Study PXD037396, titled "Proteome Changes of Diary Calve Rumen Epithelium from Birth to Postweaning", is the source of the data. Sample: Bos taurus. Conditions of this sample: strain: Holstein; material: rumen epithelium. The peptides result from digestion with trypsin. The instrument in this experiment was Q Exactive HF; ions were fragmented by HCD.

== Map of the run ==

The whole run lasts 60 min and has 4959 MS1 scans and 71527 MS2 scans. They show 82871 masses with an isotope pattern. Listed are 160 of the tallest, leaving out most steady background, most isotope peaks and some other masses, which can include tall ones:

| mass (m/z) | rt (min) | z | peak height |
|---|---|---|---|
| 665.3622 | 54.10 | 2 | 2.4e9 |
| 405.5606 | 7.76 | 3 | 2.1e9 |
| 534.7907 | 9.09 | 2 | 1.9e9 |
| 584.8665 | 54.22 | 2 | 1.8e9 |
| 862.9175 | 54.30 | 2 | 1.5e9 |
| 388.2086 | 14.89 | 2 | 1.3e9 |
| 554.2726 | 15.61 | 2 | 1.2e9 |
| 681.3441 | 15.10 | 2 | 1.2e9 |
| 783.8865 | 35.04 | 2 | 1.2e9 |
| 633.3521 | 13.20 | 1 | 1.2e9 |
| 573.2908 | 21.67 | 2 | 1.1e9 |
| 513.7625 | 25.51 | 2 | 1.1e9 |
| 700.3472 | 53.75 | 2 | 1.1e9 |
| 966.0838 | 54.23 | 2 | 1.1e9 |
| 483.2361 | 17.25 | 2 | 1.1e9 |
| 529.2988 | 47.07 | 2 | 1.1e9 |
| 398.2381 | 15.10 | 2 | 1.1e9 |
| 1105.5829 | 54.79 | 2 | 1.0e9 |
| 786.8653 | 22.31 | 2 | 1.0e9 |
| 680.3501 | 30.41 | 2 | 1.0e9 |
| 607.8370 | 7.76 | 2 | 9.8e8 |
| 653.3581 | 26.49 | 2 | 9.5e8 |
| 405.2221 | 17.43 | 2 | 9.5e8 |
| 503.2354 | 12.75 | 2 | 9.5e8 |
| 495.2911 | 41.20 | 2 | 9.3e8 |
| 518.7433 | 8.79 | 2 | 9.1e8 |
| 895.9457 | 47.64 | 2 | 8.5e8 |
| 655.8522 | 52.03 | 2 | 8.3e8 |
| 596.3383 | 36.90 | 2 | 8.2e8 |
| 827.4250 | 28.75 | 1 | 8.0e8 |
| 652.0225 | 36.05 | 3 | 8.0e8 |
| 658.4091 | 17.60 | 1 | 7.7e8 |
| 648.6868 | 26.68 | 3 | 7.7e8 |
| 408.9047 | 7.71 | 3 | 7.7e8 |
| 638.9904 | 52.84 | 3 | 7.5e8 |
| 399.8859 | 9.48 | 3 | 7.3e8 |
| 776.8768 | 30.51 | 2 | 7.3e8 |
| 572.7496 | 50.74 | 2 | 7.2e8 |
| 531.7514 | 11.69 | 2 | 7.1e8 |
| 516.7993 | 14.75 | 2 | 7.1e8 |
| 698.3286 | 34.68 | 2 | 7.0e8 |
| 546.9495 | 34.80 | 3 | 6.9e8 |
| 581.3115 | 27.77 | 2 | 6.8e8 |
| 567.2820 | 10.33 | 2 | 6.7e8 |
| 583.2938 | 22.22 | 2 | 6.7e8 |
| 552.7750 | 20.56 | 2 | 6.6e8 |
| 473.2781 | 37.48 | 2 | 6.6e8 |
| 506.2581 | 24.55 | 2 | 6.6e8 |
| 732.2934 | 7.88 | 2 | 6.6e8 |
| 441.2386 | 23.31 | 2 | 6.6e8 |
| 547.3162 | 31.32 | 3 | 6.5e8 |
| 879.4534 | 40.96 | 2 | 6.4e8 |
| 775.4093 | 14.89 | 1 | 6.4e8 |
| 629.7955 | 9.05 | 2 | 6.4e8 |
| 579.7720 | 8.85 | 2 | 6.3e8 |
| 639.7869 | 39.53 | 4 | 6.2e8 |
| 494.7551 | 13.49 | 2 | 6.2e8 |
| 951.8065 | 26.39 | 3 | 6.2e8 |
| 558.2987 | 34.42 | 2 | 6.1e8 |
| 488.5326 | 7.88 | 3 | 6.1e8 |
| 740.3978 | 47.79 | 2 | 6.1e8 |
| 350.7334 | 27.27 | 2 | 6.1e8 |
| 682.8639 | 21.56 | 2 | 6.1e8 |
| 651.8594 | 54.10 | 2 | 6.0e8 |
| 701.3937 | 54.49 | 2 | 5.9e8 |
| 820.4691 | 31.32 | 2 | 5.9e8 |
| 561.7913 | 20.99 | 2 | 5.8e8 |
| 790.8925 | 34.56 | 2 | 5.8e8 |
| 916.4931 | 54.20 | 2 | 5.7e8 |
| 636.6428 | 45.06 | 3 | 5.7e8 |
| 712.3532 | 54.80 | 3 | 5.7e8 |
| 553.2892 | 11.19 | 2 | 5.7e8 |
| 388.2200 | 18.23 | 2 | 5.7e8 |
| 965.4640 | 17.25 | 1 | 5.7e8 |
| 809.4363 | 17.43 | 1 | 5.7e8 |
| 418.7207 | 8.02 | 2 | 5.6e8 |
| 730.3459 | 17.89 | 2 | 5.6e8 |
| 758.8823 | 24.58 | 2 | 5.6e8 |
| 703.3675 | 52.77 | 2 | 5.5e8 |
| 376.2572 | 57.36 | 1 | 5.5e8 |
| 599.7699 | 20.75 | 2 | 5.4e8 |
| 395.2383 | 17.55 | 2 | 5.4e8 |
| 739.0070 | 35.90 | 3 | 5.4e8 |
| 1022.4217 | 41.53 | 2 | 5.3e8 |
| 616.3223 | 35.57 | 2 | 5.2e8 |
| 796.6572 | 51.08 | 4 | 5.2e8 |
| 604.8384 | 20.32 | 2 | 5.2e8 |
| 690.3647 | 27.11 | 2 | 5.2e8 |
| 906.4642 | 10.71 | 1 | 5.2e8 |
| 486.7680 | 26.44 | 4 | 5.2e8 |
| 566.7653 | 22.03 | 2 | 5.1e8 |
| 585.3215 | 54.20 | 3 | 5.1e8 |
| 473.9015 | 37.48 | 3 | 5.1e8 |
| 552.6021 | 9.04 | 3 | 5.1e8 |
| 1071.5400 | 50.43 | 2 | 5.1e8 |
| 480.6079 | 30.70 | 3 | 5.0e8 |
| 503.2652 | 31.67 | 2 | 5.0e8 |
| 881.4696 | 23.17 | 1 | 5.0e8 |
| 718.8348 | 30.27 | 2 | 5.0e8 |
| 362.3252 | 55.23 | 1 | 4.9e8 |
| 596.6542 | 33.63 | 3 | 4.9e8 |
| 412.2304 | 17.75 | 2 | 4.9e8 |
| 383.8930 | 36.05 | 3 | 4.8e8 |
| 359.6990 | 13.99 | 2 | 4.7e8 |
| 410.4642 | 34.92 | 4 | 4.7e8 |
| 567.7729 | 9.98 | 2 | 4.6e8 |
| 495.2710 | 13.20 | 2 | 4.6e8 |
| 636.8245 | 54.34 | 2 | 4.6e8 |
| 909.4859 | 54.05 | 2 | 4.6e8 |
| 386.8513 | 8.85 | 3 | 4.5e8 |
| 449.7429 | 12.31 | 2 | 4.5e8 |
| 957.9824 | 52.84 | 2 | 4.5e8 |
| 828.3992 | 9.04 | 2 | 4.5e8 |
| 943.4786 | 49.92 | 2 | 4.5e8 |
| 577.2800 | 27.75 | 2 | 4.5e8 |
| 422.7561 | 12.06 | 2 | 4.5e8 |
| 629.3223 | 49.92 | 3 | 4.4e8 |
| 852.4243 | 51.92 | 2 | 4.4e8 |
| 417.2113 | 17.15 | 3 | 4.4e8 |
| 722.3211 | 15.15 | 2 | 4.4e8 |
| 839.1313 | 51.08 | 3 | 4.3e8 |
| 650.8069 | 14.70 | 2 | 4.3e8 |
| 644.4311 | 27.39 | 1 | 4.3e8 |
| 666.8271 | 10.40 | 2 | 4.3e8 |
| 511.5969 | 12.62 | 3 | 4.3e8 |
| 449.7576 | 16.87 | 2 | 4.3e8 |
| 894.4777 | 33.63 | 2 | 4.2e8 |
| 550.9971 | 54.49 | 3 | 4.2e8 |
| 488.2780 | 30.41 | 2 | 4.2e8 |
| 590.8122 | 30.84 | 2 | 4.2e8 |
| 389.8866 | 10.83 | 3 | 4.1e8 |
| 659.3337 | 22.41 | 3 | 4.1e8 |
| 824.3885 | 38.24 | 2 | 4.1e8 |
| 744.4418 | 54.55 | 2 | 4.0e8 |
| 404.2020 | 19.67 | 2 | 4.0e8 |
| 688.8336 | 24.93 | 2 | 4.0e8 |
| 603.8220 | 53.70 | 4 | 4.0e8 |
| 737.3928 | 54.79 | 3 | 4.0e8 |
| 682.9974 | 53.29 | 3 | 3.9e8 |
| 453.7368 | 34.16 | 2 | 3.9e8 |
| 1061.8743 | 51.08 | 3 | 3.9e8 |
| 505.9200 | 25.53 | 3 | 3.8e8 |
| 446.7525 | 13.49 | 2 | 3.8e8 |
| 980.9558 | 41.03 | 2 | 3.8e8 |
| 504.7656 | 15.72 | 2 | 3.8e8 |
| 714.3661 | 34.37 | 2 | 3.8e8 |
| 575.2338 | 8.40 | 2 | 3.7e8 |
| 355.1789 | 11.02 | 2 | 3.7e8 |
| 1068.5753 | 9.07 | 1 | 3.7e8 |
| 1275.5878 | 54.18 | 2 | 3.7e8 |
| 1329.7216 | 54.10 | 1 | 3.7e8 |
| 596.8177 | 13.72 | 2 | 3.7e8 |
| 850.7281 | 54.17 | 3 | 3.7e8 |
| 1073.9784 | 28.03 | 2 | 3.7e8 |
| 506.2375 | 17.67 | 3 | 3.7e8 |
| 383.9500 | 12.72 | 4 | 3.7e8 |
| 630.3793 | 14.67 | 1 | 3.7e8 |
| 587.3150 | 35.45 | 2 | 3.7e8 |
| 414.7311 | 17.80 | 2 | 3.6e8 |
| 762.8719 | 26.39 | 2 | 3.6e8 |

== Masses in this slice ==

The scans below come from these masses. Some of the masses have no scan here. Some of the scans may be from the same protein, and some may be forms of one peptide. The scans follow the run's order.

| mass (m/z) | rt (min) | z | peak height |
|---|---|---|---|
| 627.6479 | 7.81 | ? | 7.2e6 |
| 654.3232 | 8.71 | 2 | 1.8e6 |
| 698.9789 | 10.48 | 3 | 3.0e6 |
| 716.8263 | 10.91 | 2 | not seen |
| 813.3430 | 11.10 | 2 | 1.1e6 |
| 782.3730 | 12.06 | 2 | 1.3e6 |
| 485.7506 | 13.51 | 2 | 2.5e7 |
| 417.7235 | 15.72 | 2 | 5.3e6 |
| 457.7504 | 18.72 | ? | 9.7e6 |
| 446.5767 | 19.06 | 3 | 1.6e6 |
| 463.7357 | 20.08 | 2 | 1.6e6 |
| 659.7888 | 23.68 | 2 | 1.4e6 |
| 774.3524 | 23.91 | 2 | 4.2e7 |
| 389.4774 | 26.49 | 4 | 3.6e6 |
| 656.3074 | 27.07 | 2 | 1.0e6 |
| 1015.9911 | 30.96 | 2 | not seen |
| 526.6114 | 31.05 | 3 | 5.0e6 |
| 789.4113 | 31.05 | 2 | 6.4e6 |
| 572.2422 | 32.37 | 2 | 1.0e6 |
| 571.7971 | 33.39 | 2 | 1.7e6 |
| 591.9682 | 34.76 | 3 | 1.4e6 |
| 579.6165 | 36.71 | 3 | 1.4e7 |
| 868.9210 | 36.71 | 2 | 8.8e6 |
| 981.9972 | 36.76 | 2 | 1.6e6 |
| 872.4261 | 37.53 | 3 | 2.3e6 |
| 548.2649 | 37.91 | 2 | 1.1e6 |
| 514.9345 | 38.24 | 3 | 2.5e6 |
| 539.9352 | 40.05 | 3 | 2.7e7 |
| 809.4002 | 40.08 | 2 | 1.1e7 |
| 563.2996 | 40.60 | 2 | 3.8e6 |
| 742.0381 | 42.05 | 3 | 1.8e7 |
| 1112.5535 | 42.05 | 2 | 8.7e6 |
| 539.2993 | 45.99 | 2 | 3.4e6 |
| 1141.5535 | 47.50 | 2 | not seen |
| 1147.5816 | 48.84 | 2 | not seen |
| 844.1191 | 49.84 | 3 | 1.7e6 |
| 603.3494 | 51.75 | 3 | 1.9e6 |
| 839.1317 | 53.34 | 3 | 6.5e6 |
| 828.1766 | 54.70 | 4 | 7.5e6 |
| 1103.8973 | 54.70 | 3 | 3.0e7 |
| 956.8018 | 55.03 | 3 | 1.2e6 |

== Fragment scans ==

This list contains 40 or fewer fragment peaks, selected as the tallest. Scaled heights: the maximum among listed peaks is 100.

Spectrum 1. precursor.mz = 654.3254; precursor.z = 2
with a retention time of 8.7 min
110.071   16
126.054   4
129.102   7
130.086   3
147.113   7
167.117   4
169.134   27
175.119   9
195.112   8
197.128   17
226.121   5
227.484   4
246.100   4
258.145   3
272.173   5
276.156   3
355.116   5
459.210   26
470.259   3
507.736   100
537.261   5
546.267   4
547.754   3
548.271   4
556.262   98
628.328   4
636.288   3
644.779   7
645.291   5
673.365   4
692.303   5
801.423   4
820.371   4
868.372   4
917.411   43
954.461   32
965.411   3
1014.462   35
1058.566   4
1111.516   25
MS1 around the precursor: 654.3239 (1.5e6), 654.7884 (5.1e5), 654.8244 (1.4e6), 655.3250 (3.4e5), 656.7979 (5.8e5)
Candidates, best first:
1) PVPPPQQC[+57.0215]QEK (prob. 99%)
Fragment assignments: y1-H2O at 129.102 | y1-NH3 at 130.086 | y1 at 147.113 | int(PP-CO) at 167.117 | a2 at 169.134 | int(PP) at 195.112 | b2 at 197.128 | y2-H2O at 258.145 | y2 at 276.156 | y7²⁺ at 459.210 | y8²⁺ at 507.736 | y9-NH3²⁺ at 547.754 | y9²⁺ at 556.262 | y5 at 692.303 | y7 at 917.411 | y8 at 1014.462 | y9 at 1111.516

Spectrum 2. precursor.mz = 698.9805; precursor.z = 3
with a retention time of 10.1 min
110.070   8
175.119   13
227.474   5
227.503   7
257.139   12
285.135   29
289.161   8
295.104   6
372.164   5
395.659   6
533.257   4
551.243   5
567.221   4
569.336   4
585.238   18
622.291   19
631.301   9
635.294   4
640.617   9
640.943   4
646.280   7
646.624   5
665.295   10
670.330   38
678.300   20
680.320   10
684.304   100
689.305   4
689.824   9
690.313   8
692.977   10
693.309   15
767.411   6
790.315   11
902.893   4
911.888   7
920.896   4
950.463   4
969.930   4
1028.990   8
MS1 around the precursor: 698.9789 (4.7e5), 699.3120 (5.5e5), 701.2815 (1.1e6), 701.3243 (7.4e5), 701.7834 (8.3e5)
Candidates, best first: none found

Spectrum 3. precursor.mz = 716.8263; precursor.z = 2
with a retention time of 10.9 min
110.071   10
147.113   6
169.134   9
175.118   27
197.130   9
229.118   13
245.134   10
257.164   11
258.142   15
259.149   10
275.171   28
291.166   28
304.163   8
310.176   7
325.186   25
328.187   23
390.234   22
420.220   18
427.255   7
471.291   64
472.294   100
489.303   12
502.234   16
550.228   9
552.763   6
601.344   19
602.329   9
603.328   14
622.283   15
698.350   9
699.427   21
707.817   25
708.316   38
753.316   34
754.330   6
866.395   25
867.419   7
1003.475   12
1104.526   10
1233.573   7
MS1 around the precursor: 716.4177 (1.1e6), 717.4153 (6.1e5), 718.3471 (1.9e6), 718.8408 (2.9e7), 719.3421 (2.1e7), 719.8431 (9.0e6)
Candidates, best first:
1) QAETHLMSDGTSR (prob. 99%)
Fragment assignments: imm(H) at 110.071 | y1 at 175.118 | y4 at 420.220 | y9²⁺ at 502.234 | b5-NH3 at 550.228 | y10²⁺ at 552.763 | y6 at 622.283 | prec-H2O²⁺ at 707.817 | prec-NH3²⁺ at 708.316 | y7 at 753.316 | y8 at 866.395 | y9 at 1003.475 | y10 at 1104.526 | y11 at 1233.573

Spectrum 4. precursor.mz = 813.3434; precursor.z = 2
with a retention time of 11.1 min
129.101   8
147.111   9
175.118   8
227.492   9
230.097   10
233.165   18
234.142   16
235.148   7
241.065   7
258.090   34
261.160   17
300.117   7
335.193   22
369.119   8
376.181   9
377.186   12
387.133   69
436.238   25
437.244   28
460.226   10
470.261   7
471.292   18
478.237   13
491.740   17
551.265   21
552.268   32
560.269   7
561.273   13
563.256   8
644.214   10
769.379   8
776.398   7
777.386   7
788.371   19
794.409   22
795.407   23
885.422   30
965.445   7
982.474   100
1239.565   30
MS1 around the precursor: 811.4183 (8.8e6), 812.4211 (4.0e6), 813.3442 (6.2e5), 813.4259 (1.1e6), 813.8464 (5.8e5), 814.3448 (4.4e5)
Candidates, best first:
1) C[+57.0215]PEPC[+57.0215]PPPQC[+57.0215]QQK (prob. 99%)
Fragment assignments: y1-H2O at 129.101 | y1 at 147.111 | a2 at 230.097 | b2 at 258.090 | b3-H2O at 369.119 | b3 at 387.133 | y8²⁺ at 491.740 | y4 at 563.256 | b5 at 644.214 | y6 at 788.371 | y7 at 885.422 | y8-NH3 at 965.445 | y8 at 982.474 | y10 at 1239.565

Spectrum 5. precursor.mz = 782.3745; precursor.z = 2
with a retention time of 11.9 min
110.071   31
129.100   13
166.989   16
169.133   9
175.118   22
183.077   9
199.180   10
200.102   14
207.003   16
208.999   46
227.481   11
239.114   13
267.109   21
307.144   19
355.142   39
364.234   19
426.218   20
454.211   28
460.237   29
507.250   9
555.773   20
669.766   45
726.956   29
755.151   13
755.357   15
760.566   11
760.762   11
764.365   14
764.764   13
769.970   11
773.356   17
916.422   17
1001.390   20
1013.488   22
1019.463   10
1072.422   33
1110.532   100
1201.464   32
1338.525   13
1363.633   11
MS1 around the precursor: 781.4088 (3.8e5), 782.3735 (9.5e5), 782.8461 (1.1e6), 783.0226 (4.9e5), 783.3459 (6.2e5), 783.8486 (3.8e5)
Candidates, best first:
1) C[+57.0215]PPVPPPQQC[+57.0215]QQK (prob. 90%)
Fragment assignments: y1-H2O at 129.100 | b3 at 355.142 | a4 at 426.218 | b4 at 454.211 | y8²⁺ at 507.250 | y9²⁺ at 555.773 | prec-H2O²⁺ at 773.356 | y7 at 916.422 | y8 at 1013.488 | y9 at 1110.532

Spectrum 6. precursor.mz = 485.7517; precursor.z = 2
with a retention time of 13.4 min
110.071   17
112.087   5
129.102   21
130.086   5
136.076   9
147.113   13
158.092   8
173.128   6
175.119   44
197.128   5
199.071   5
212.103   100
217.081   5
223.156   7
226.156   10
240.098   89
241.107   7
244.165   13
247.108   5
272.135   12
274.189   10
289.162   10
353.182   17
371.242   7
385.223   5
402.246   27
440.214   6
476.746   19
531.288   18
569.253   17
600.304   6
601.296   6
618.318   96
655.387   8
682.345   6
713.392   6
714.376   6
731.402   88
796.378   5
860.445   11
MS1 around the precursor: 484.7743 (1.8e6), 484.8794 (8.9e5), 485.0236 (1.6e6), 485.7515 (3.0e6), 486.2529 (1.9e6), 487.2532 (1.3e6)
Candidates, best first:
1) [-17.0265]-QAGLSEQVR (prob. 70%)
2) [-17.0265]-QAGSLEQVR (prob. 5%)
The peaks leave doubt about the order of one residue pair.
Fragment assignments, taking the likeliest candidate: imm(R-NH3) at 112.087 | y1-NH3 at 158.092 | y1 at 175.119 | int(SE-H2O) at 199.071 | a3 at 212.103 | int(SE) at 217.081 | b3 at 240.098 | y2 at 274.189 | b4 at 353.182 | y3-NH3 at 385.223 | y3 at 402.246 | b5 at 440.214 | prec-H2O²⁺ at 476.746 | y4 at 531.288 | b6 at 569.253 | y5-H2O at 600.304 | y5-NH3 at 601.296 | y5 at 618.318 | y6-H2O at 713.392 | y6-NH3 at 714.376 | y6 at 731.402 | b8 at 796.378

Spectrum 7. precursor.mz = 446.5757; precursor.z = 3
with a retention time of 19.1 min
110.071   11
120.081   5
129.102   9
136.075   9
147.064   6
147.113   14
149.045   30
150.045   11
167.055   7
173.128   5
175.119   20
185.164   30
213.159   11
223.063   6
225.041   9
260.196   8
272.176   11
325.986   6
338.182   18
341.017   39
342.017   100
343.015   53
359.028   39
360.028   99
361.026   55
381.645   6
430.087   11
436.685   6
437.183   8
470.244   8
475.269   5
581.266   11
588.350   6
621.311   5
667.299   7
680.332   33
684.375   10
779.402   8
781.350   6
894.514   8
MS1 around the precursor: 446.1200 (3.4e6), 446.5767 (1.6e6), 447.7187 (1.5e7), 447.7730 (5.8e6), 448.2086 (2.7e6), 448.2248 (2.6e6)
Candidates, best first:
1) APSTSPLTLHASR (prob. 90%)
Fragment assignments: imm(H) at 110.071 | y1 at 175.119 | y4 at 470.244 | y6 at 684.375 | y8 at 894.514

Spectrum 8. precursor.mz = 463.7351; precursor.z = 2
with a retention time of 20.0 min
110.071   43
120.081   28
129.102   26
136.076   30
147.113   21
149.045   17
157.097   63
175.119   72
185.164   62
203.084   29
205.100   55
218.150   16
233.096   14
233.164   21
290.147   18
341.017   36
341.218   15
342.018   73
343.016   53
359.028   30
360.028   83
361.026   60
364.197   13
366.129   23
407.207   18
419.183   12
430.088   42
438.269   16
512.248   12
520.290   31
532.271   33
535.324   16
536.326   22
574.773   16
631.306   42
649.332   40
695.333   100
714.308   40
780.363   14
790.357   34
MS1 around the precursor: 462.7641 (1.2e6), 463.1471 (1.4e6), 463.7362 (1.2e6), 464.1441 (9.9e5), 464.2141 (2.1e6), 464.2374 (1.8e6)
Candidates, best first:
1) LVSDYMAK (prob. 90%)
Fragment assignments: y1-H2O at 129.102 | imm(Y) at 136.076 | y1 at 147.113 | a2 at 185.164 | y2 at 218.150 | y4 at 512.248 | y6 at 714.308 | b7 at 780.363

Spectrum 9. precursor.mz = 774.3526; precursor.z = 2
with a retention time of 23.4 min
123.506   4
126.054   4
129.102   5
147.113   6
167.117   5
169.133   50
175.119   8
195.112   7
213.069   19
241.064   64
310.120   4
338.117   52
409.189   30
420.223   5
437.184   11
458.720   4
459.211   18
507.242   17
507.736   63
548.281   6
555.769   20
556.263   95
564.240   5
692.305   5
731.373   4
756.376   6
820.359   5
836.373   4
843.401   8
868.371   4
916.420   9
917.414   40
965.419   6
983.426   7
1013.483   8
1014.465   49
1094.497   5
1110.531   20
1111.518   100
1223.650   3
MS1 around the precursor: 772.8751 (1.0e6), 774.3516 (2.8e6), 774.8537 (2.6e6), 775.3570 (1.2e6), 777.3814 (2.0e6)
Relative to scan 1, this peptide measures about 240.05 Da heavier. Shared peaks include that scan's y1, y5, y7, y7²⁺, y8, y8²⁺, y9 and y9²⁺. Shifted by that mass: that scan's b2 to 437.184 (b4 here).
Candidates, best first:
1) C[+39.9949]PPVPPPQQC[+57.0215]QEK (prob. 75%)
Fragment assignments: y1-H2O at 129.102 | y1 at 147.113 | int(PP-CO) at 167.117 | int(PP) at 195.112 | a2 at 213.069 | b2 at 241.064 | a3 at 310.120 | b3 at 338.117 | a4 at 409.189 | int(PPPQ) at 420.223 | b4 at 437.184 | y7²⁺ at 459.211 | y8²⁺ at 507.736 | int(PPPQQ) at 548.281 | y9²⁺ at 556.263 | y4 at 564.240 | y5 at 692.305 | y6 at 820.359 | y7 at 917.414 | y8 at 1014.465 | y9-NH3 at 1094.497 | y9 at 1111.518

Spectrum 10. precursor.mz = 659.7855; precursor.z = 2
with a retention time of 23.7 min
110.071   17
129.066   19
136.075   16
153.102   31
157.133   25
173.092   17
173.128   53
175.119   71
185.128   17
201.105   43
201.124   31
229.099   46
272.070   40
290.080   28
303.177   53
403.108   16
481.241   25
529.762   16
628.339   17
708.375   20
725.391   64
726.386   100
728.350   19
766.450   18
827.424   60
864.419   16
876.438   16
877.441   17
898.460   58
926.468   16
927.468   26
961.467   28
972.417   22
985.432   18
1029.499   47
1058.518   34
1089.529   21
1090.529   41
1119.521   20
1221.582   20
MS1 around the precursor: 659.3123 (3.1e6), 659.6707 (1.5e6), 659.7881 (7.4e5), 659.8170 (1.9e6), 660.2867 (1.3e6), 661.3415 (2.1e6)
Candidates, best first:
1) EC[+57.0215]MATSSYTLR (prob. 90%)
Fragment assignments: imm(Y) at 136.075 | y1 at 175.119 | b2-H2O at 272.070 | b2 at 290.080 | b3-H2O at 403.108 | y7 at 827.424 | y8 at 898.460 | y9 at 1029.499

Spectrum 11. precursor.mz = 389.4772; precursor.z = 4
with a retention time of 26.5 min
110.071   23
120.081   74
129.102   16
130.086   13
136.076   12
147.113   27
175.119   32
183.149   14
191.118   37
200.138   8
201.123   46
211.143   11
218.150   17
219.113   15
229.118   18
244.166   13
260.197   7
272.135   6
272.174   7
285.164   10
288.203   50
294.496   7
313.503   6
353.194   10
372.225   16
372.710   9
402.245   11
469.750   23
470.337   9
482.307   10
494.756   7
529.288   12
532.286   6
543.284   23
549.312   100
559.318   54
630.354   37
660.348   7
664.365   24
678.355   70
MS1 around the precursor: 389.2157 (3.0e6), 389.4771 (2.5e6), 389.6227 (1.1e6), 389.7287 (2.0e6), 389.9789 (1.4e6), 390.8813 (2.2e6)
Candidates, best first:
1) PARPPAPGHGFPLIK (prob. 75%)
Fragment assignments: imm(H) at 110.071 | imm(F) at 120.081 | y1-H2O at 129.102 | y1-NH3 at 130.086 | y1 at 147.113 | y2 at 260.197 | b9³⁺ at 294.496 | b10³⁺ at 313.503 | b8²⁺ at 372.710 | b10²⁺ at 469.750 | y4 at 470.337 | b11²⁺ at 543.284

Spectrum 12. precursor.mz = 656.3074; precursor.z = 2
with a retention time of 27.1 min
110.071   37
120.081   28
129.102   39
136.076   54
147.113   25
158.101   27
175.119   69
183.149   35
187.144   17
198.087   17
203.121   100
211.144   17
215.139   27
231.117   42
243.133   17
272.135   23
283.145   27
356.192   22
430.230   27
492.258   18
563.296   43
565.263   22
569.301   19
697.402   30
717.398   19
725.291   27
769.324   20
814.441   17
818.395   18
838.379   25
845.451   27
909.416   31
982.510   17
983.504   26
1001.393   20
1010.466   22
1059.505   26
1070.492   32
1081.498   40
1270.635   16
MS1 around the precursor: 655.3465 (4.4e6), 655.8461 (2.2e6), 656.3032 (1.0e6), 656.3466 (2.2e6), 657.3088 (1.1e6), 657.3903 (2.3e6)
Candidates, best first:
1) MVATALC[+57.0215]GTEMK (prob. 99%)
Fragment assignments: y1-H2O at 129.102 | y1 at 147.113 | a2 at 203.121 | b2 at 231.117 | y5 at 565.263 | y6 at 725.291 | y7 at 838.379 | y8 at 909.416 | y9 at 1010.466 | y10 at 1081.498

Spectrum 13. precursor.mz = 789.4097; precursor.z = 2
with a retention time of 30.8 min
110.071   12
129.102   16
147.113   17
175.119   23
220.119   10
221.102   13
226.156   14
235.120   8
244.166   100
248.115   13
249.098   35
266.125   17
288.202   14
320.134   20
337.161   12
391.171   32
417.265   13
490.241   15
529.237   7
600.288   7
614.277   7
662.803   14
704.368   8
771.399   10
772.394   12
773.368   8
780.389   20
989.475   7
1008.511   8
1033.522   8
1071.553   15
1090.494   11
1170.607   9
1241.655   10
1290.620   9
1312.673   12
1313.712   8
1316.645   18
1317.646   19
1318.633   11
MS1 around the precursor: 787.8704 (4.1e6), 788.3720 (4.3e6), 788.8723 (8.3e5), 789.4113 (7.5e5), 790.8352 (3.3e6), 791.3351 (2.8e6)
Candidates, best first:
1) QHAAVLEEEVLDPK (prob. 90%)
Fragment assignments: imm(H) at 110.071 | y1-H2O at 129.102 | y1 at 147.113 | y2-H2O at 226.156 | y2 at 244.166 | b2-H2O at 248.115 | b2-NH3 at 249.098 | b2 at 266.125 | b3-NH3 at 320.134 | b3 at 337.161 | b4-NH3 at 391.171 | b5-NH3 at 490.241 | b9-H2O at 989.475 | y9 at 1071.553 | y10 at 1170.607 | y11 at 1241.655 | y12 at 1312.673 | b12-H2O at 1316.645 | b12-NH3 at 1317.646

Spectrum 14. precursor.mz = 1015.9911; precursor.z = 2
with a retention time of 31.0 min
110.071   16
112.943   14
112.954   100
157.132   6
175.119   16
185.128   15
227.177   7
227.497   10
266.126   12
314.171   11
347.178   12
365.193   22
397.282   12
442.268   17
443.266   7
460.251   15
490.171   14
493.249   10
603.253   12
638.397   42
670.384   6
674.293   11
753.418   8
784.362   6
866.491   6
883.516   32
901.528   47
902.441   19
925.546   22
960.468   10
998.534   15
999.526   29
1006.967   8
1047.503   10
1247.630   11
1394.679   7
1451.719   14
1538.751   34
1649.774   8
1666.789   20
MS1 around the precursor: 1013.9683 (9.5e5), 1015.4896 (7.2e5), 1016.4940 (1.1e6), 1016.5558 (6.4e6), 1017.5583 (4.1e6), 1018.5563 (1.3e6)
Candidates, best first:
1) NLHQSGFSLSGTQVDEGVR (prob. 99%)
Fragment assignments: imm(H) at 110.071 | y1 at 175.119 | b3-H2O at 347.178 | b3 at 365.193 | y4 at 460.251 | b4 at 493.249 | b7 at 784.362 | y17²⁺ at 902.441 | y9 at 960.468 | y10 at 1047.503 | y12 at 1247.630 | y13 at 1394.679 | y14 at 1451.719 | y15 at 1538.751 | y16-NH3 at 1649.774 | y16 at 1666.789

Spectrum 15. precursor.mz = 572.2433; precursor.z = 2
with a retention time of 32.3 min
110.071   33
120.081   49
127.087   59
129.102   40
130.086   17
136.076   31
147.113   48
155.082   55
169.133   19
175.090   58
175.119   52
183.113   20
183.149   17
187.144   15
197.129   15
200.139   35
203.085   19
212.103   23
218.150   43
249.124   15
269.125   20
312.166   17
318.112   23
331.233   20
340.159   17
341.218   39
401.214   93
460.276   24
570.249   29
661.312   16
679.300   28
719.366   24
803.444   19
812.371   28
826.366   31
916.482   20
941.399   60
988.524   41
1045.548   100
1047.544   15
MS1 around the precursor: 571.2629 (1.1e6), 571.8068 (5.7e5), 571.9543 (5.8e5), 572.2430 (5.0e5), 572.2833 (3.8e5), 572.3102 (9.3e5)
Candidates, best first:
1) AMDFYDPER (prob. 99%)
Fragment assignments: imm(F) at 120.081 | imm(Y) at 136.076 | a2 at 175.090 | y1 at 175.119 | b2 at 203.085 | b3 at 318.112 | y5²⁺ at 340.159 | y3 at 401.214 | y5 at 679.300 | y6 at 826.366 | y7 at 941.399

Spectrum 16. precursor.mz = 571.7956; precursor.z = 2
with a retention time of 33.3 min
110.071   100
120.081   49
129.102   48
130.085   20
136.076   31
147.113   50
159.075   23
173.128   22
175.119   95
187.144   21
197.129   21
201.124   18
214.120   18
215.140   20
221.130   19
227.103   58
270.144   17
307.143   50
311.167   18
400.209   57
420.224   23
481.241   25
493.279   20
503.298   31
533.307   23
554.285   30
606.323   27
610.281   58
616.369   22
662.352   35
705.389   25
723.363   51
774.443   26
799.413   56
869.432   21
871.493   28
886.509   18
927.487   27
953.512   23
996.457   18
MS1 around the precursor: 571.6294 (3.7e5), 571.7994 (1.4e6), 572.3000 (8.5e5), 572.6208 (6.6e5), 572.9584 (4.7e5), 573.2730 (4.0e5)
Candidates, best first:
1) STTFVVSC[+57.0215]LK selected as M+1 (prob. 90%)
Fragment assignments: imm(F) at 120.081 | y1-H2O at 129.102 | y1-NH3 at 130.085 | y1 at 147.113 | y3 at 420.224 | y5 at 606.323 | y6 at 705.389 | y8 at 953.512

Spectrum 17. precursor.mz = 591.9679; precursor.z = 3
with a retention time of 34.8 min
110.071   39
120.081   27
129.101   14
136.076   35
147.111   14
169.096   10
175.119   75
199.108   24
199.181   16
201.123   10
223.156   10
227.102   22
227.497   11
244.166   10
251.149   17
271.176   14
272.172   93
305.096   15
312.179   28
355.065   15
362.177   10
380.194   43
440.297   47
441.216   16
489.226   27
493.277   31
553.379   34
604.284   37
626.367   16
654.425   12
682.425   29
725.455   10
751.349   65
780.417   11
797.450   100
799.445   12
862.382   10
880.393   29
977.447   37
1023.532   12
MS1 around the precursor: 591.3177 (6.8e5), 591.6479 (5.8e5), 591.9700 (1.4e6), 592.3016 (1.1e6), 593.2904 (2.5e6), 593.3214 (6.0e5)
Candidates, best first:
1) RVAILEDPEFYEHR (prob. 99%)
Fragment assignments: imm(H) at 110.071 | b2-NH3²⁺ at 120.081 | imm(Y) at 136.076 | y1 at 175.119 | int(PE-CO) at 199.108 | int(PE) at 227.102 | y2 at 312.179 | b4 at 440.297 | y3 at 441.216 | y7²⁺ at 489.226 | b5 at 553.379 | y4 at 604.284 | a6 at 654.425 | b6 at 682.425 | y5 at 751.349 | b7-NH3 at 780.417 | b7 at 797.450 | y6-H2O at 862.382 | y6 at 880.393 | y7 at 977.447 | b9 at 1023.532

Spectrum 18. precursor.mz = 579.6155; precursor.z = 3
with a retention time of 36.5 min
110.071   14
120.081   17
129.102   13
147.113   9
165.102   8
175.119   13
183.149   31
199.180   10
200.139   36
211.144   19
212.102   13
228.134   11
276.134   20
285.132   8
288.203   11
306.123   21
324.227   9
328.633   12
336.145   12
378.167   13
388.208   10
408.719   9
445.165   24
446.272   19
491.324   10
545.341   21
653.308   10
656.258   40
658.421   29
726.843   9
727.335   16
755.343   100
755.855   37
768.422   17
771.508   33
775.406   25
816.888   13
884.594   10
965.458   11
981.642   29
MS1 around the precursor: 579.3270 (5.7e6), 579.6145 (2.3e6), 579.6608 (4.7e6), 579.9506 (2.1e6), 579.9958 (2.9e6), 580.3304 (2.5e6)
Candidates, best first:
1) NLGFSTWDREENIR (prob. 90%)
Fragment assignments: imm(F) at 120.081 | y1 at 175.119 | a2 at 200.139 | b2 at 228.134 | y2 at 288.203 | y6²⁺ at 408.719 | y10²⁺ at 653.308 | y11²⁺ at 726.843 | y12²⁺ at 755.343

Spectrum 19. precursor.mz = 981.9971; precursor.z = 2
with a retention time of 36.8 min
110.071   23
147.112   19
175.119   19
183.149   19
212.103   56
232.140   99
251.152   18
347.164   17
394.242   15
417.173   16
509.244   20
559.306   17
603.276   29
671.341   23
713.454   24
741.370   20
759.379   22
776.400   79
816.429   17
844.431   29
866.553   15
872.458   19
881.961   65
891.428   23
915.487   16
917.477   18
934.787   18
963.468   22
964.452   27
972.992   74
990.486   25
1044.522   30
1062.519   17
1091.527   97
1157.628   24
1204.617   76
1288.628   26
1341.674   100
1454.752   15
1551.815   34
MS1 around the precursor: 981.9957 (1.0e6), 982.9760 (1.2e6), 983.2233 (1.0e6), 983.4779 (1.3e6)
Candidates, best first:
1) EAPNPIHLTVDTSLQN[+0.9840]GR (prob. 99%)
Fragment assignments: imm(H) at 110.071 | y1 at 175.119 | int(PN) at 212.103 | y2 at 232.140 | int(IH) at 251.152 | y3 at 347.164 | b5 at 509.244 | y12²⁺ at 671.341 | b7-H2O at 741.370 | b7 at 759.379 | y7 at 776.400 | b8 at 872.458 | y16²⁺ at 881.961 | y8 at 891.428 | y17²⁺ at 917.477 | prec-H2O²⁺ at 972.992 | y9 at 990.486 | y10 at 1091.527 | y11 at 1204.617 | y12 at 1341.674 | y13 at 1454.752 | y14 at 1551.815

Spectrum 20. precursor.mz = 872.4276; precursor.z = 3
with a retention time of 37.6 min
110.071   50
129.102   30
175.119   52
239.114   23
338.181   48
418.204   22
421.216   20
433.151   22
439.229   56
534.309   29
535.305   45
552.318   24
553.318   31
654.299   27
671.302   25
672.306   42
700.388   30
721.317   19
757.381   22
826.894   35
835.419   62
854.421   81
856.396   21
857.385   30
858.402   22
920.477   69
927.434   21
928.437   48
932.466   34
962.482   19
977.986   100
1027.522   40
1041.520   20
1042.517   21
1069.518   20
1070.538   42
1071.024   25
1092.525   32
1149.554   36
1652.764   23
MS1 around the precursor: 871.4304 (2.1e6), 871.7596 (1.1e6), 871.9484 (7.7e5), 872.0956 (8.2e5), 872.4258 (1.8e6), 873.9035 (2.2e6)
Candidates, best first:
1) KVQSDQYIPEEDIHGEIDTIER selected as M+1 (prob. 60%)
Fragment assignments: imm(H) at 110.071 | y1 at 175.119 | y14²⁺ at 826.894 | y7-NH3 at 858.402 | y8 at 932.466 | b8 at 962.482 | b9-H2O at 1041.520 | b9-NH3 at 1042.517 | y9 at 1069.518 | y14 at 1652.764

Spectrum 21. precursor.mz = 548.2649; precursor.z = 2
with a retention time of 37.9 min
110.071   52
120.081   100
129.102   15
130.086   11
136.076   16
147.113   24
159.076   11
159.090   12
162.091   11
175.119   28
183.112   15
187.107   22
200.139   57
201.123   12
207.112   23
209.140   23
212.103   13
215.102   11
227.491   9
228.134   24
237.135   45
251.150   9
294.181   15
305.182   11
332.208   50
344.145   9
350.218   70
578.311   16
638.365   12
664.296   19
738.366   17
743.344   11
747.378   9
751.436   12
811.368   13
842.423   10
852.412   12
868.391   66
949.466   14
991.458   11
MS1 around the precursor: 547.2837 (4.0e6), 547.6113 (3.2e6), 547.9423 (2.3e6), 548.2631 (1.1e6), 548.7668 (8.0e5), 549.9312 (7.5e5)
Candidates, best first:
1) NLGFSTWDR (prob. 99%)
Fragment assignments: imm(F) at 120.081 | imm(W) at 159.090 | y1 at 175.119 | a2 at 200.139 | b2 at 228.134 | y5 at 664.296 | y6 at 811.368 | y7 at 868.391
Apparently also in the isolation window: HVIPMNPNTDDLFK, 3+, precursor 547.61. Ions: y1 at 147.113 | b2 at 237.135 | y2 at 294.181 | b3 at 350.218 | b5 at 578.311 | y6 at 738.366 | y7 at 852.412

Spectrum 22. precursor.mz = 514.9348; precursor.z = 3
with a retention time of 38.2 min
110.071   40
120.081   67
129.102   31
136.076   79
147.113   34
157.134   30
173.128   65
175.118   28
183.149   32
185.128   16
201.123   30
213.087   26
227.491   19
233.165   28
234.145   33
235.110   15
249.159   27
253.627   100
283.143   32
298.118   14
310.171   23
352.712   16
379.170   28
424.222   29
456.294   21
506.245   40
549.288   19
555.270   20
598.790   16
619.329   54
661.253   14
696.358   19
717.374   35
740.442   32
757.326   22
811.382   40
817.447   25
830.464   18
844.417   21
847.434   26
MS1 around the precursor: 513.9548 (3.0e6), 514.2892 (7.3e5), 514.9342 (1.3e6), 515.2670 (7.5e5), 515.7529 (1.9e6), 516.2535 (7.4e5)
Candidates, best first:
1) HRPDLLDFDSLSK (prob. 99%)
Fragment assignments: imm(H) at 110.071 | imm(F) at 120.081 | y1-H2O at 129.102 | y1 at 147.113 | int(SL-CO) at 173.128 | int(SL) at 201.123 | int(PD) at 213.087 | y2 at 234.145 | b4²⁺ at 253.627 | b5²⁺ at 310.171 | b7²⁺ at 424.222 | b4 at 506.245 | y5 at 549.288 | b9²⁺ at 555.270 | b10²⁺ at 598.790 | b5 at 619.329 | y6 at 696.358 | y7 at 811.382 | b7 at 847.434

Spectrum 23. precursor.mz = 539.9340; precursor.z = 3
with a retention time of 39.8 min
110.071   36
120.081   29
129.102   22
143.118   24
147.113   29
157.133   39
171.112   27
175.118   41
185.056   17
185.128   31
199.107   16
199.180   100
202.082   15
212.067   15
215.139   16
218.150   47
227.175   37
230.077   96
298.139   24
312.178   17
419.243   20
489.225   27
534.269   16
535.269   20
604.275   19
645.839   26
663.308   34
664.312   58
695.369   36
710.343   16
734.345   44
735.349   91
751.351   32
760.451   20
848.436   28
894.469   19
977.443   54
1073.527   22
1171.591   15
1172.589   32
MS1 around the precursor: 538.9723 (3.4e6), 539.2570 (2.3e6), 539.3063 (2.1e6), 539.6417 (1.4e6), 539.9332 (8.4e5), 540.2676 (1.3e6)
Against scan 17, the neutral mass is about 156.10 Da lighter. Recurring here: scan 17's y1, y2, y5, y7 and y7²⁺.
Candidates, best first:
1) VAILEDPEFYEHR (prob. 99%)
Fragment assignments: imm(H) at 110.071 | imm(F) at 120.081 | a2 at 143.118 | b2 at 171.112 | y1 at 175.118 | y2 at 312.178 | y7²⁺ at 489.225 | y5 at 751.351 | y7 at 977.443
Apparently also in the isolation window: DNLAEDIMR, 2+, precursor 538.75. Ions: b2 at 230.077 | y3 at 419.243 | y4 at 534.269 | y5 at 663.308 | y6 at 734.345

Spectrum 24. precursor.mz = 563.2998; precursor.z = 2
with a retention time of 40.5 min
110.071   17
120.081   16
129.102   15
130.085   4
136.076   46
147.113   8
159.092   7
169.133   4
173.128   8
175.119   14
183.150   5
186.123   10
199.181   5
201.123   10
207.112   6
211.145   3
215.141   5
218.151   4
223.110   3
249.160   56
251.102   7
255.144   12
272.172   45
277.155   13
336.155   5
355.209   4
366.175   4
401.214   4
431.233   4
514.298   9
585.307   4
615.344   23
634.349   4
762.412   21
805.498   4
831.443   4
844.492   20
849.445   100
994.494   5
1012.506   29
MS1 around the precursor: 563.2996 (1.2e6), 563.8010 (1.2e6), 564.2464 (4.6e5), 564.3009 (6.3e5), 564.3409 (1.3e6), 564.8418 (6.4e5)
Candidates, best first:
1) IYSFTLEPR (prob. 99%)
Fragment assignments: imm(F) at 120.081 | imm(Y) at 136.076 | y1 at 175.119 | int(TL) at 215.141 | a2 at 249.160 | int(YS) at 251.102 | y2-NH3 at 255.144 | y2 at 272.172 | b2 at 277.155 | int(SFT) at 336.155 | y3 at 401.214 | y4 at 514.298 | y5 at 615.344 | y6 at 762.412 | y7-H2O at 831.443 | y7 at 849.445 | y8-H2O at 994.494 | y8 at 1012.506

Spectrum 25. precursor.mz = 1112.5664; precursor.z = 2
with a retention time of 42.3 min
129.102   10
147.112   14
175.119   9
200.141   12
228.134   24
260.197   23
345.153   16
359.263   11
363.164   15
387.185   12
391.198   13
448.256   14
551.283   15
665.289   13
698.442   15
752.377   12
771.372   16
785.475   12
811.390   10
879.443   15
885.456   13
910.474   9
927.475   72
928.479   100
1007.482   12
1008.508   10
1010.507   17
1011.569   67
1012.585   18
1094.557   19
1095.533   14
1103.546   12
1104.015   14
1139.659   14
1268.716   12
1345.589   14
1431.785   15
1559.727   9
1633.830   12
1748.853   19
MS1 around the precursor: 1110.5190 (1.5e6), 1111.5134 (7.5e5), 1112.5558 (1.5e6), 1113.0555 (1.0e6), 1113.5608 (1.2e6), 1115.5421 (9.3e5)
Candidates, best first:
1) GFTGIDSDYEKPESPELVLK (prob. 90%)
Fragment assignments: y1-H2O at 129.102 | y1 at 147.112 | y2 at 260.197 | b4-H2O at 345.153 | y3 at 359.263 | b4 at 363.164 | int(TGID) at 387.185 | y6 at 698.442 | y7 at 785.475 | y18²⁺ at 1010.507 | y9 at 1011.569 | prec-H2O²⁺ at 1103.546 | y10 at 1139.659 | y11 at 1268.716 | y14 at 1633.830 | y15 at 1748.853

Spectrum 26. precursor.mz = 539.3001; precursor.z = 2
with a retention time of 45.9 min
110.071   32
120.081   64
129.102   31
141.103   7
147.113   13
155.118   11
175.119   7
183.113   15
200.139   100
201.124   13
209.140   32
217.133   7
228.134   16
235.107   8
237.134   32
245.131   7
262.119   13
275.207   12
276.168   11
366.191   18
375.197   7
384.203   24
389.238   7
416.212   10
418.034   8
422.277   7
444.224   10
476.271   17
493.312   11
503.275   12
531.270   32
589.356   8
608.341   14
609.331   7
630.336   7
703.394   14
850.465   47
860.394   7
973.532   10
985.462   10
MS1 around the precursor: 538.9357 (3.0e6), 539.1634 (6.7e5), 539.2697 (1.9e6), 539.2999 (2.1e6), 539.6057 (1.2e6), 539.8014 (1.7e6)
Candidates, best first:
1) NIFNISLEK (prob. 99%)
Fragment assignments: imm(F) at 120.081 | y1-H2O at 129.102 | y1 at 147.113 | int(IS-H2O) at 183.113 | a2 at 200.139 | int(IS) at 201.124 | b2 at 228.134 | int(FN) at 262.119 | b3 at 375.197 | y3 at 389.238 | y4 at 476.271 | y5 at 589.356 | y6 at 703.394 | y7 at 850.465

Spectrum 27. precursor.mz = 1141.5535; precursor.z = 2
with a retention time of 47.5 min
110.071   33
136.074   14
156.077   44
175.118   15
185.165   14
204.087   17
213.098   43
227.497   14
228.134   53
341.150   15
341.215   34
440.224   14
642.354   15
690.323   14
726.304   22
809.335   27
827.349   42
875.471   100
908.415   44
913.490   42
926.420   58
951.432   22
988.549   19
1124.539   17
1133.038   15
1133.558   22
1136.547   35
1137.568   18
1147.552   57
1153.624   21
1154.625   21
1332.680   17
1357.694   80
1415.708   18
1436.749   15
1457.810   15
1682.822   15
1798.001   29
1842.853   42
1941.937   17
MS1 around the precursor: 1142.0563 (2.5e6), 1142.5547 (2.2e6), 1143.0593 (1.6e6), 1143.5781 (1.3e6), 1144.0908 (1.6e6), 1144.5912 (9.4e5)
Candidates, best first: no peptide assigned

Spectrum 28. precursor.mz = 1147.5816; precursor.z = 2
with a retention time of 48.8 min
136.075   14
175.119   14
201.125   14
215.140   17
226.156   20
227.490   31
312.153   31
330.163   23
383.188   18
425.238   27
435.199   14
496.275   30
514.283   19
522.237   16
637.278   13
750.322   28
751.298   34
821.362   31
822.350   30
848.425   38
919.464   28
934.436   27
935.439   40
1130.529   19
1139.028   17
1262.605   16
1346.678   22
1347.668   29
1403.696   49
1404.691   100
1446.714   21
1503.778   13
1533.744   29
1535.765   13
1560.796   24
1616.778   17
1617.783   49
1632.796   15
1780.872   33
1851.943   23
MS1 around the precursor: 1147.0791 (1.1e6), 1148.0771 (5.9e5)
Candidates, best first:
1) ELSIAYGGVGPTTILANNSC[+57.0215]QK selected as M+1 (prob. 80%)
2) ELSIAYGGVGPTTILANN[+0.9840]SC[+57.0215]QK (prob. 5%)
A deamidated peptide is hard to tell from a heavier isotope of the unmodified one.
Fragment assignments, taking the likeliest candidate: imm(Y) at 136.075 | a2 at 215.140 | b3-H2O at 312.153 | b3 at 330.163 | b4-H2O at 425.238 | y3 at 435.199 | b5-H2O at 496.275 | b5 at 514.283 | y4 at 522.237 | y6 at 750.322 | y7 at 821.362 | y8 at 934.436 | y8+i at 935.439 | y12 at 1346.678 | y13 at 1403.696 | y13+i at 1404.691 | y16 at 1616.778 | y16+i at 1617.783

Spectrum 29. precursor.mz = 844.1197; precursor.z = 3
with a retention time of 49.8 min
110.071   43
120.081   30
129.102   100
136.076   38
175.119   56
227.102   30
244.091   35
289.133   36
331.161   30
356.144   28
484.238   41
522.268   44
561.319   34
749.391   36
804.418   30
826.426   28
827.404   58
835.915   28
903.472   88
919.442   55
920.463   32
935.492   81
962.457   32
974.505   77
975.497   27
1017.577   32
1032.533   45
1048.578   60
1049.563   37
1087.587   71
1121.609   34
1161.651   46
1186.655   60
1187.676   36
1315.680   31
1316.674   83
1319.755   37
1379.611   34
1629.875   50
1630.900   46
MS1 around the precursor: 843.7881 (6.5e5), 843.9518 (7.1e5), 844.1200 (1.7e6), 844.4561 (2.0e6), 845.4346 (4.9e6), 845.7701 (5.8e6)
Candidates, best first:
1) KC[+57.0215]PSADLKPEEILISVNIPYSR selected as M+1 (prob. 90%)
Fragment assignments: imm(Y) at 136.076 | y1 at 175.119 | b2 at 289.133 | int(PEE) at 356.144 | int(KPEE) at 484.238 | y4 at 522.268 | y6 at 749.391 | y8 at 935.492 | y9 at 1048.578 | y10 at 1161.651 | y14 at 1629.875

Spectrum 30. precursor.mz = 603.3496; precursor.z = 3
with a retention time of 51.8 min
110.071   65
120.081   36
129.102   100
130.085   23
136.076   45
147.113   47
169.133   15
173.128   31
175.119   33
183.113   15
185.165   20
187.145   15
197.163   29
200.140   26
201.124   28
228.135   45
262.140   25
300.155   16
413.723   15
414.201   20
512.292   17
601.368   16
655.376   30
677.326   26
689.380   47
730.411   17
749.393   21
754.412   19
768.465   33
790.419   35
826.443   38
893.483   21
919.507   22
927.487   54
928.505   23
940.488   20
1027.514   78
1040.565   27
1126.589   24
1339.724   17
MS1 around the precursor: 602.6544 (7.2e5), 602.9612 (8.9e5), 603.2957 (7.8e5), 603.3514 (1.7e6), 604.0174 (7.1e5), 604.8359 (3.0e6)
Candidates, best first:
1) KINLDALITHSLNLDK (prob. 99%)
Fragment assignments: imm(H) at 110.071 | y1-H2O at 129.102 | y1-NH3 at 130.085 | y1 at 147.113 | y2 at 262.140 | int(LDA) at 300.155 | y7²⁺ at 413.723 | int(NLDA) at 414.201 | b6 at 655.376 | y6 at 689.380 | b7 at 768.465 | y7 at 826.443 | y8 at 927.487 | y9 at 1040.565 | y12 at 1339.724
Apparently also in the isolation window: ISMADYVSGELEHVTR, 3+, precursor 602.96. Ions: y1 at 175.119 | b2 at 201.124 | y4 at 512.292 | y8 at 940.488 | y9 at 1027.514 | y10 at 1126.589

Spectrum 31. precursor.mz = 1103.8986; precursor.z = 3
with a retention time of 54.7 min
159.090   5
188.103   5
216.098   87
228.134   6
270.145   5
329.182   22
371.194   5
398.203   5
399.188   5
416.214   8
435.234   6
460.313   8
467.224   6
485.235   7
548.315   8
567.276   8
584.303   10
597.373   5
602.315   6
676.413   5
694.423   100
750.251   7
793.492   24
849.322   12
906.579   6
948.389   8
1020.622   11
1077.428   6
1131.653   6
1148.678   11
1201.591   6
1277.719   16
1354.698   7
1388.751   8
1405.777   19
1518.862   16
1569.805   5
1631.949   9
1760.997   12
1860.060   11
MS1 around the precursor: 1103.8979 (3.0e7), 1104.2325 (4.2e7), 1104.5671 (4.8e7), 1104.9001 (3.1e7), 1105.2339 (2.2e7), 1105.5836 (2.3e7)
Candidates, best first:
1) TNLSSVSDC[+57.0215]MQQVVELLQEQNIVPHTVIK (prob. 99%)
Fragment assignments: a2 at 188.103 | b2 at 216.098 | int(NL) at 228.134 | b3 at 329.182 | int(LQE) at 371.194 | b4-H2O at 398.203 | b4-NH3 at 399.188 | b4 at 416.214 | int(VPHT) at 435.234 | y4 at 460.313 | b5-H2O at 485.235 | int(PHTVI) at 548.315 | b6-H2O at 584.303 | y5 at 597.373 | b6 at 602.315 | y6-H2O at 676.413 | y6 at 694.423 | y7 at 793.492 | y8 at 906.579 | y9 at 1020.622 | b10-H2O at 1077.428 | y10-NH3 at 1131.653 | y10 at 1148.678 | y11 at 1277.719 | y23²⁺ at 1354.698 | y12-NH3 at 1388.751 | y12 at 1405.777 | y13 at 1518.862 | y14 at 1631.949 | y15 at 1760.997 | y16 at 1860.060

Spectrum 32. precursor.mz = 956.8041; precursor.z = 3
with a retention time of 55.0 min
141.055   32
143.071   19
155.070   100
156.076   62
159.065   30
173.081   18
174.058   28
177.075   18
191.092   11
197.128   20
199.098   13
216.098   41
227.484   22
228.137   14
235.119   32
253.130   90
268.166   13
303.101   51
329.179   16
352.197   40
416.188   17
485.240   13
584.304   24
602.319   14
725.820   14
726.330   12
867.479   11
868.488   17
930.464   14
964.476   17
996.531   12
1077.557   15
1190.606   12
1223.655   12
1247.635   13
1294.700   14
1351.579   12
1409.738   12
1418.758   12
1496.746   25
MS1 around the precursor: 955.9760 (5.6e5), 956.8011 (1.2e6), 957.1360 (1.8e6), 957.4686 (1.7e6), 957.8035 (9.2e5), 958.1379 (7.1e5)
Compared with scan 31, the neutral mass is about 441.28 Da lighter. Recurring here: that scan's b2, b3 and b6. Shifted by that mass: that scan's y12 to 964.476 (y8 here), y13 to 1077.557 (y9 here), y16 to 1418.758 (y12 here).
Candidates, best first:
1) TNLSSVSDC[+57.0215]MQQVVELLQEQNIVPH (prob. 90%)
Fragment assignments: y1 at 156.076 | b2 at 216.098 | y2-H2O at 235.119 | y2 at 253.130 | b3 at 329.179 | y3 at 352.197 | b5-H2O at 485.240 | b6-H2O at 584.304 | b6 at 602.319 | y8 at 964.476 | y9 at 1077.557 | b12 at 1351.579 | y12 at 1418.758

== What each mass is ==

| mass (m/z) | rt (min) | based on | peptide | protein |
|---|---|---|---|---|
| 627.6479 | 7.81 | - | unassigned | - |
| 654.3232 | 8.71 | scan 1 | PVPPPQQC[+57.0215]QEK | Uncharacterized protein (A0ABI0NXH1) |
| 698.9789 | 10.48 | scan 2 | unassigned | - |
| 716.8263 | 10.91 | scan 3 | QAETHLMSDGTSR | ADH6 |
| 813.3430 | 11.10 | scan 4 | C[+57.0215]PEPC[+57.0215]PPPQC[+57.0215]QQK | Uncharacterized protein (A0ABI0NXH1) |
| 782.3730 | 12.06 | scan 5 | C[+57.0215]PPVPPPQQC[+57.0215]QQK | a variant or close relative of Uncharacterized protein (A0ABI0NXH1) |
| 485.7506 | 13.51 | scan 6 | [-17.0265]-QAGLSEQVR (uncertain) | - |
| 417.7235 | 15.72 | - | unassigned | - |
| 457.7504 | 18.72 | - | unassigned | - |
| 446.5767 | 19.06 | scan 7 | APSTSPLTLHASR | MICALL1 |
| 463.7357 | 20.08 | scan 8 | LVSDYMAK | ADH6 |
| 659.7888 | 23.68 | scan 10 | EC[+57.0215]MATSSYTLR | AOX1 |
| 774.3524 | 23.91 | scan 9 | C[+39.9949]PPVPPPQQC[+57.0215]QEK (uncertain) | Uncharacterized protein (A0ABI0NXH1), if the peptide is right |
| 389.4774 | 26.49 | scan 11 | PARPPAPGHGFPLIK (uncertain) | MICALL1, if the peptide is right |
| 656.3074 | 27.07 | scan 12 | MVATALC[+57.0215]GTEMK | ADH6 |
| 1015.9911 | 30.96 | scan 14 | NLHQSGFSLSGTQVDEGVR | DPYSL3 |
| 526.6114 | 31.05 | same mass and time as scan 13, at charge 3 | QHAAVLEEEVLDPK | PAPSS2 |
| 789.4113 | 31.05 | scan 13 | QHAAVLEEEVLDPK | PAPSS2 |
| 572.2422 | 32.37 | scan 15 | AMDFYDPER | PAPSS2 |
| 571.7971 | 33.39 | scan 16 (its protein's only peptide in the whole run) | STTFVVSC[+57.0215]LK selected as M+1 | GEMIN4 (rests on one peptide) |
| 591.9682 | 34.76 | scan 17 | RVAILEDPEFYEHR | PAPSS2 |
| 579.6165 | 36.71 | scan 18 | NLGFSTWDREENIR | PAPSS2 |
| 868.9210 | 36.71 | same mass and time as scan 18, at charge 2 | NLGFSTWDREENIR | PAPSS2 |
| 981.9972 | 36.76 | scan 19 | EAPNPIHLTVDTSLQN[+0.9840]GR | EIF3F |
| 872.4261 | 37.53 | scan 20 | KVQSDQYIPEEDIHGEIDTIER selected as M+1 (uncertain) | MICALL1, if the peptide is right |
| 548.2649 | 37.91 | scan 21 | NLGFSTWDR | PAPSS2 |
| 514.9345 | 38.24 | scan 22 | HRPDLLDFDSLSK | MICALL1 |
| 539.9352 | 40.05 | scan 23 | VAILEDPEFYEHR | PAPSS2 |
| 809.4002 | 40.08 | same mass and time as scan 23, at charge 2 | VAILEDPEFYEHR | PAPSS2 |
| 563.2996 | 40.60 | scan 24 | IYSFTLEPR | NAT1 |
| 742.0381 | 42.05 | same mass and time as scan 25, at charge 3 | GFTGIDSDYEKPESPELVLK | PAPSS2 |
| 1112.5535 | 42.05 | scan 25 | GFTGIDSDYEKPESPELVLK | PAPSS2 |
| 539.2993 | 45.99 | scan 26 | NIFNISLEK | NAT1 |
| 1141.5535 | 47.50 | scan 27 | unassigned | - |
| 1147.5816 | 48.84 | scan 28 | ELSIAYGGVGPTTILANNSC[+57.0215]QK selected as M+1 (uncertain) | AOX1 |
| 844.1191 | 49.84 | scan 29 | KC[+57.0215]PSADLKPEEILISVNIPYSR selected as M+1 | AOX1 |
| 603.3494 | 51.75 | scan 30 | KINLDALITHSLNLDK | ADH6 |
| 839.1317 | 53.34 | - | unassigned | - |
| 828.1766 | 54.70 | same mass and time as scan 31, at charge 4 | TNLSSVSDC[+57.0215]MQQVVELLQEQNIVPHTVIK | PAPSS2 |
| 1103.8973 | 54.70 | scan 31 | TNLSSVSDC[+57.0215]MQQVVELLQEQNIVPHTVIK | PAPSS2 |
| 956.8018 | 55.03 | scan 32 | TNLSSVSDC[+57.0215]MQQVVELLQEQNIVPH | PAPSS2 |

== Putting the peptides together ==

- Scans 1, 4 and 5: 3 peptides of Uncharacterized protein (LOC100848804, A0ABI0NXH1) or of its close relatives. Scan 9 may belong here too.
- Scans 3, 8, 12 and 30: 4 peptides of Alcohol dehydrogenase 6 (class V) (ADH6, A0ABI0P400). These scans cover residues 41-52, 119-131 and 332-355 of its 427 residues.
- Scans 7 and 22: 2 peptides of MICAL-like protein 1 (MICALL1, E1BBG2). These scans cover residues 44-56 and 472-484 of its 853 residues. Scans 11 and 20 may belong here too.
- Scans 10, 28 and 29: 3 peptides of Aldehyde oxidase 1 (AOX1, P48034). These scans cover residues 399-420, 458-479 and 980-990 of its 1339 residues.
- Scans 13, 15, 17, 18, 21, 23, 25, 31 and 32: 9 peptides of 3'-phosphoadenosine 5'-phosphosulfate synthase 2 (PAPSS2, A0AAA9SQ55). These scans cover residues 89-102, 175-223, 330-343, 467-480 and 567-575 of its 621 residues.
- Scans 24 and 26: 2 peptides of Arylamine N-acetyltransferase 1 (NAT1, Q1JPA6). These scans cover residues 189-197 and 269-277 of its 290 residues.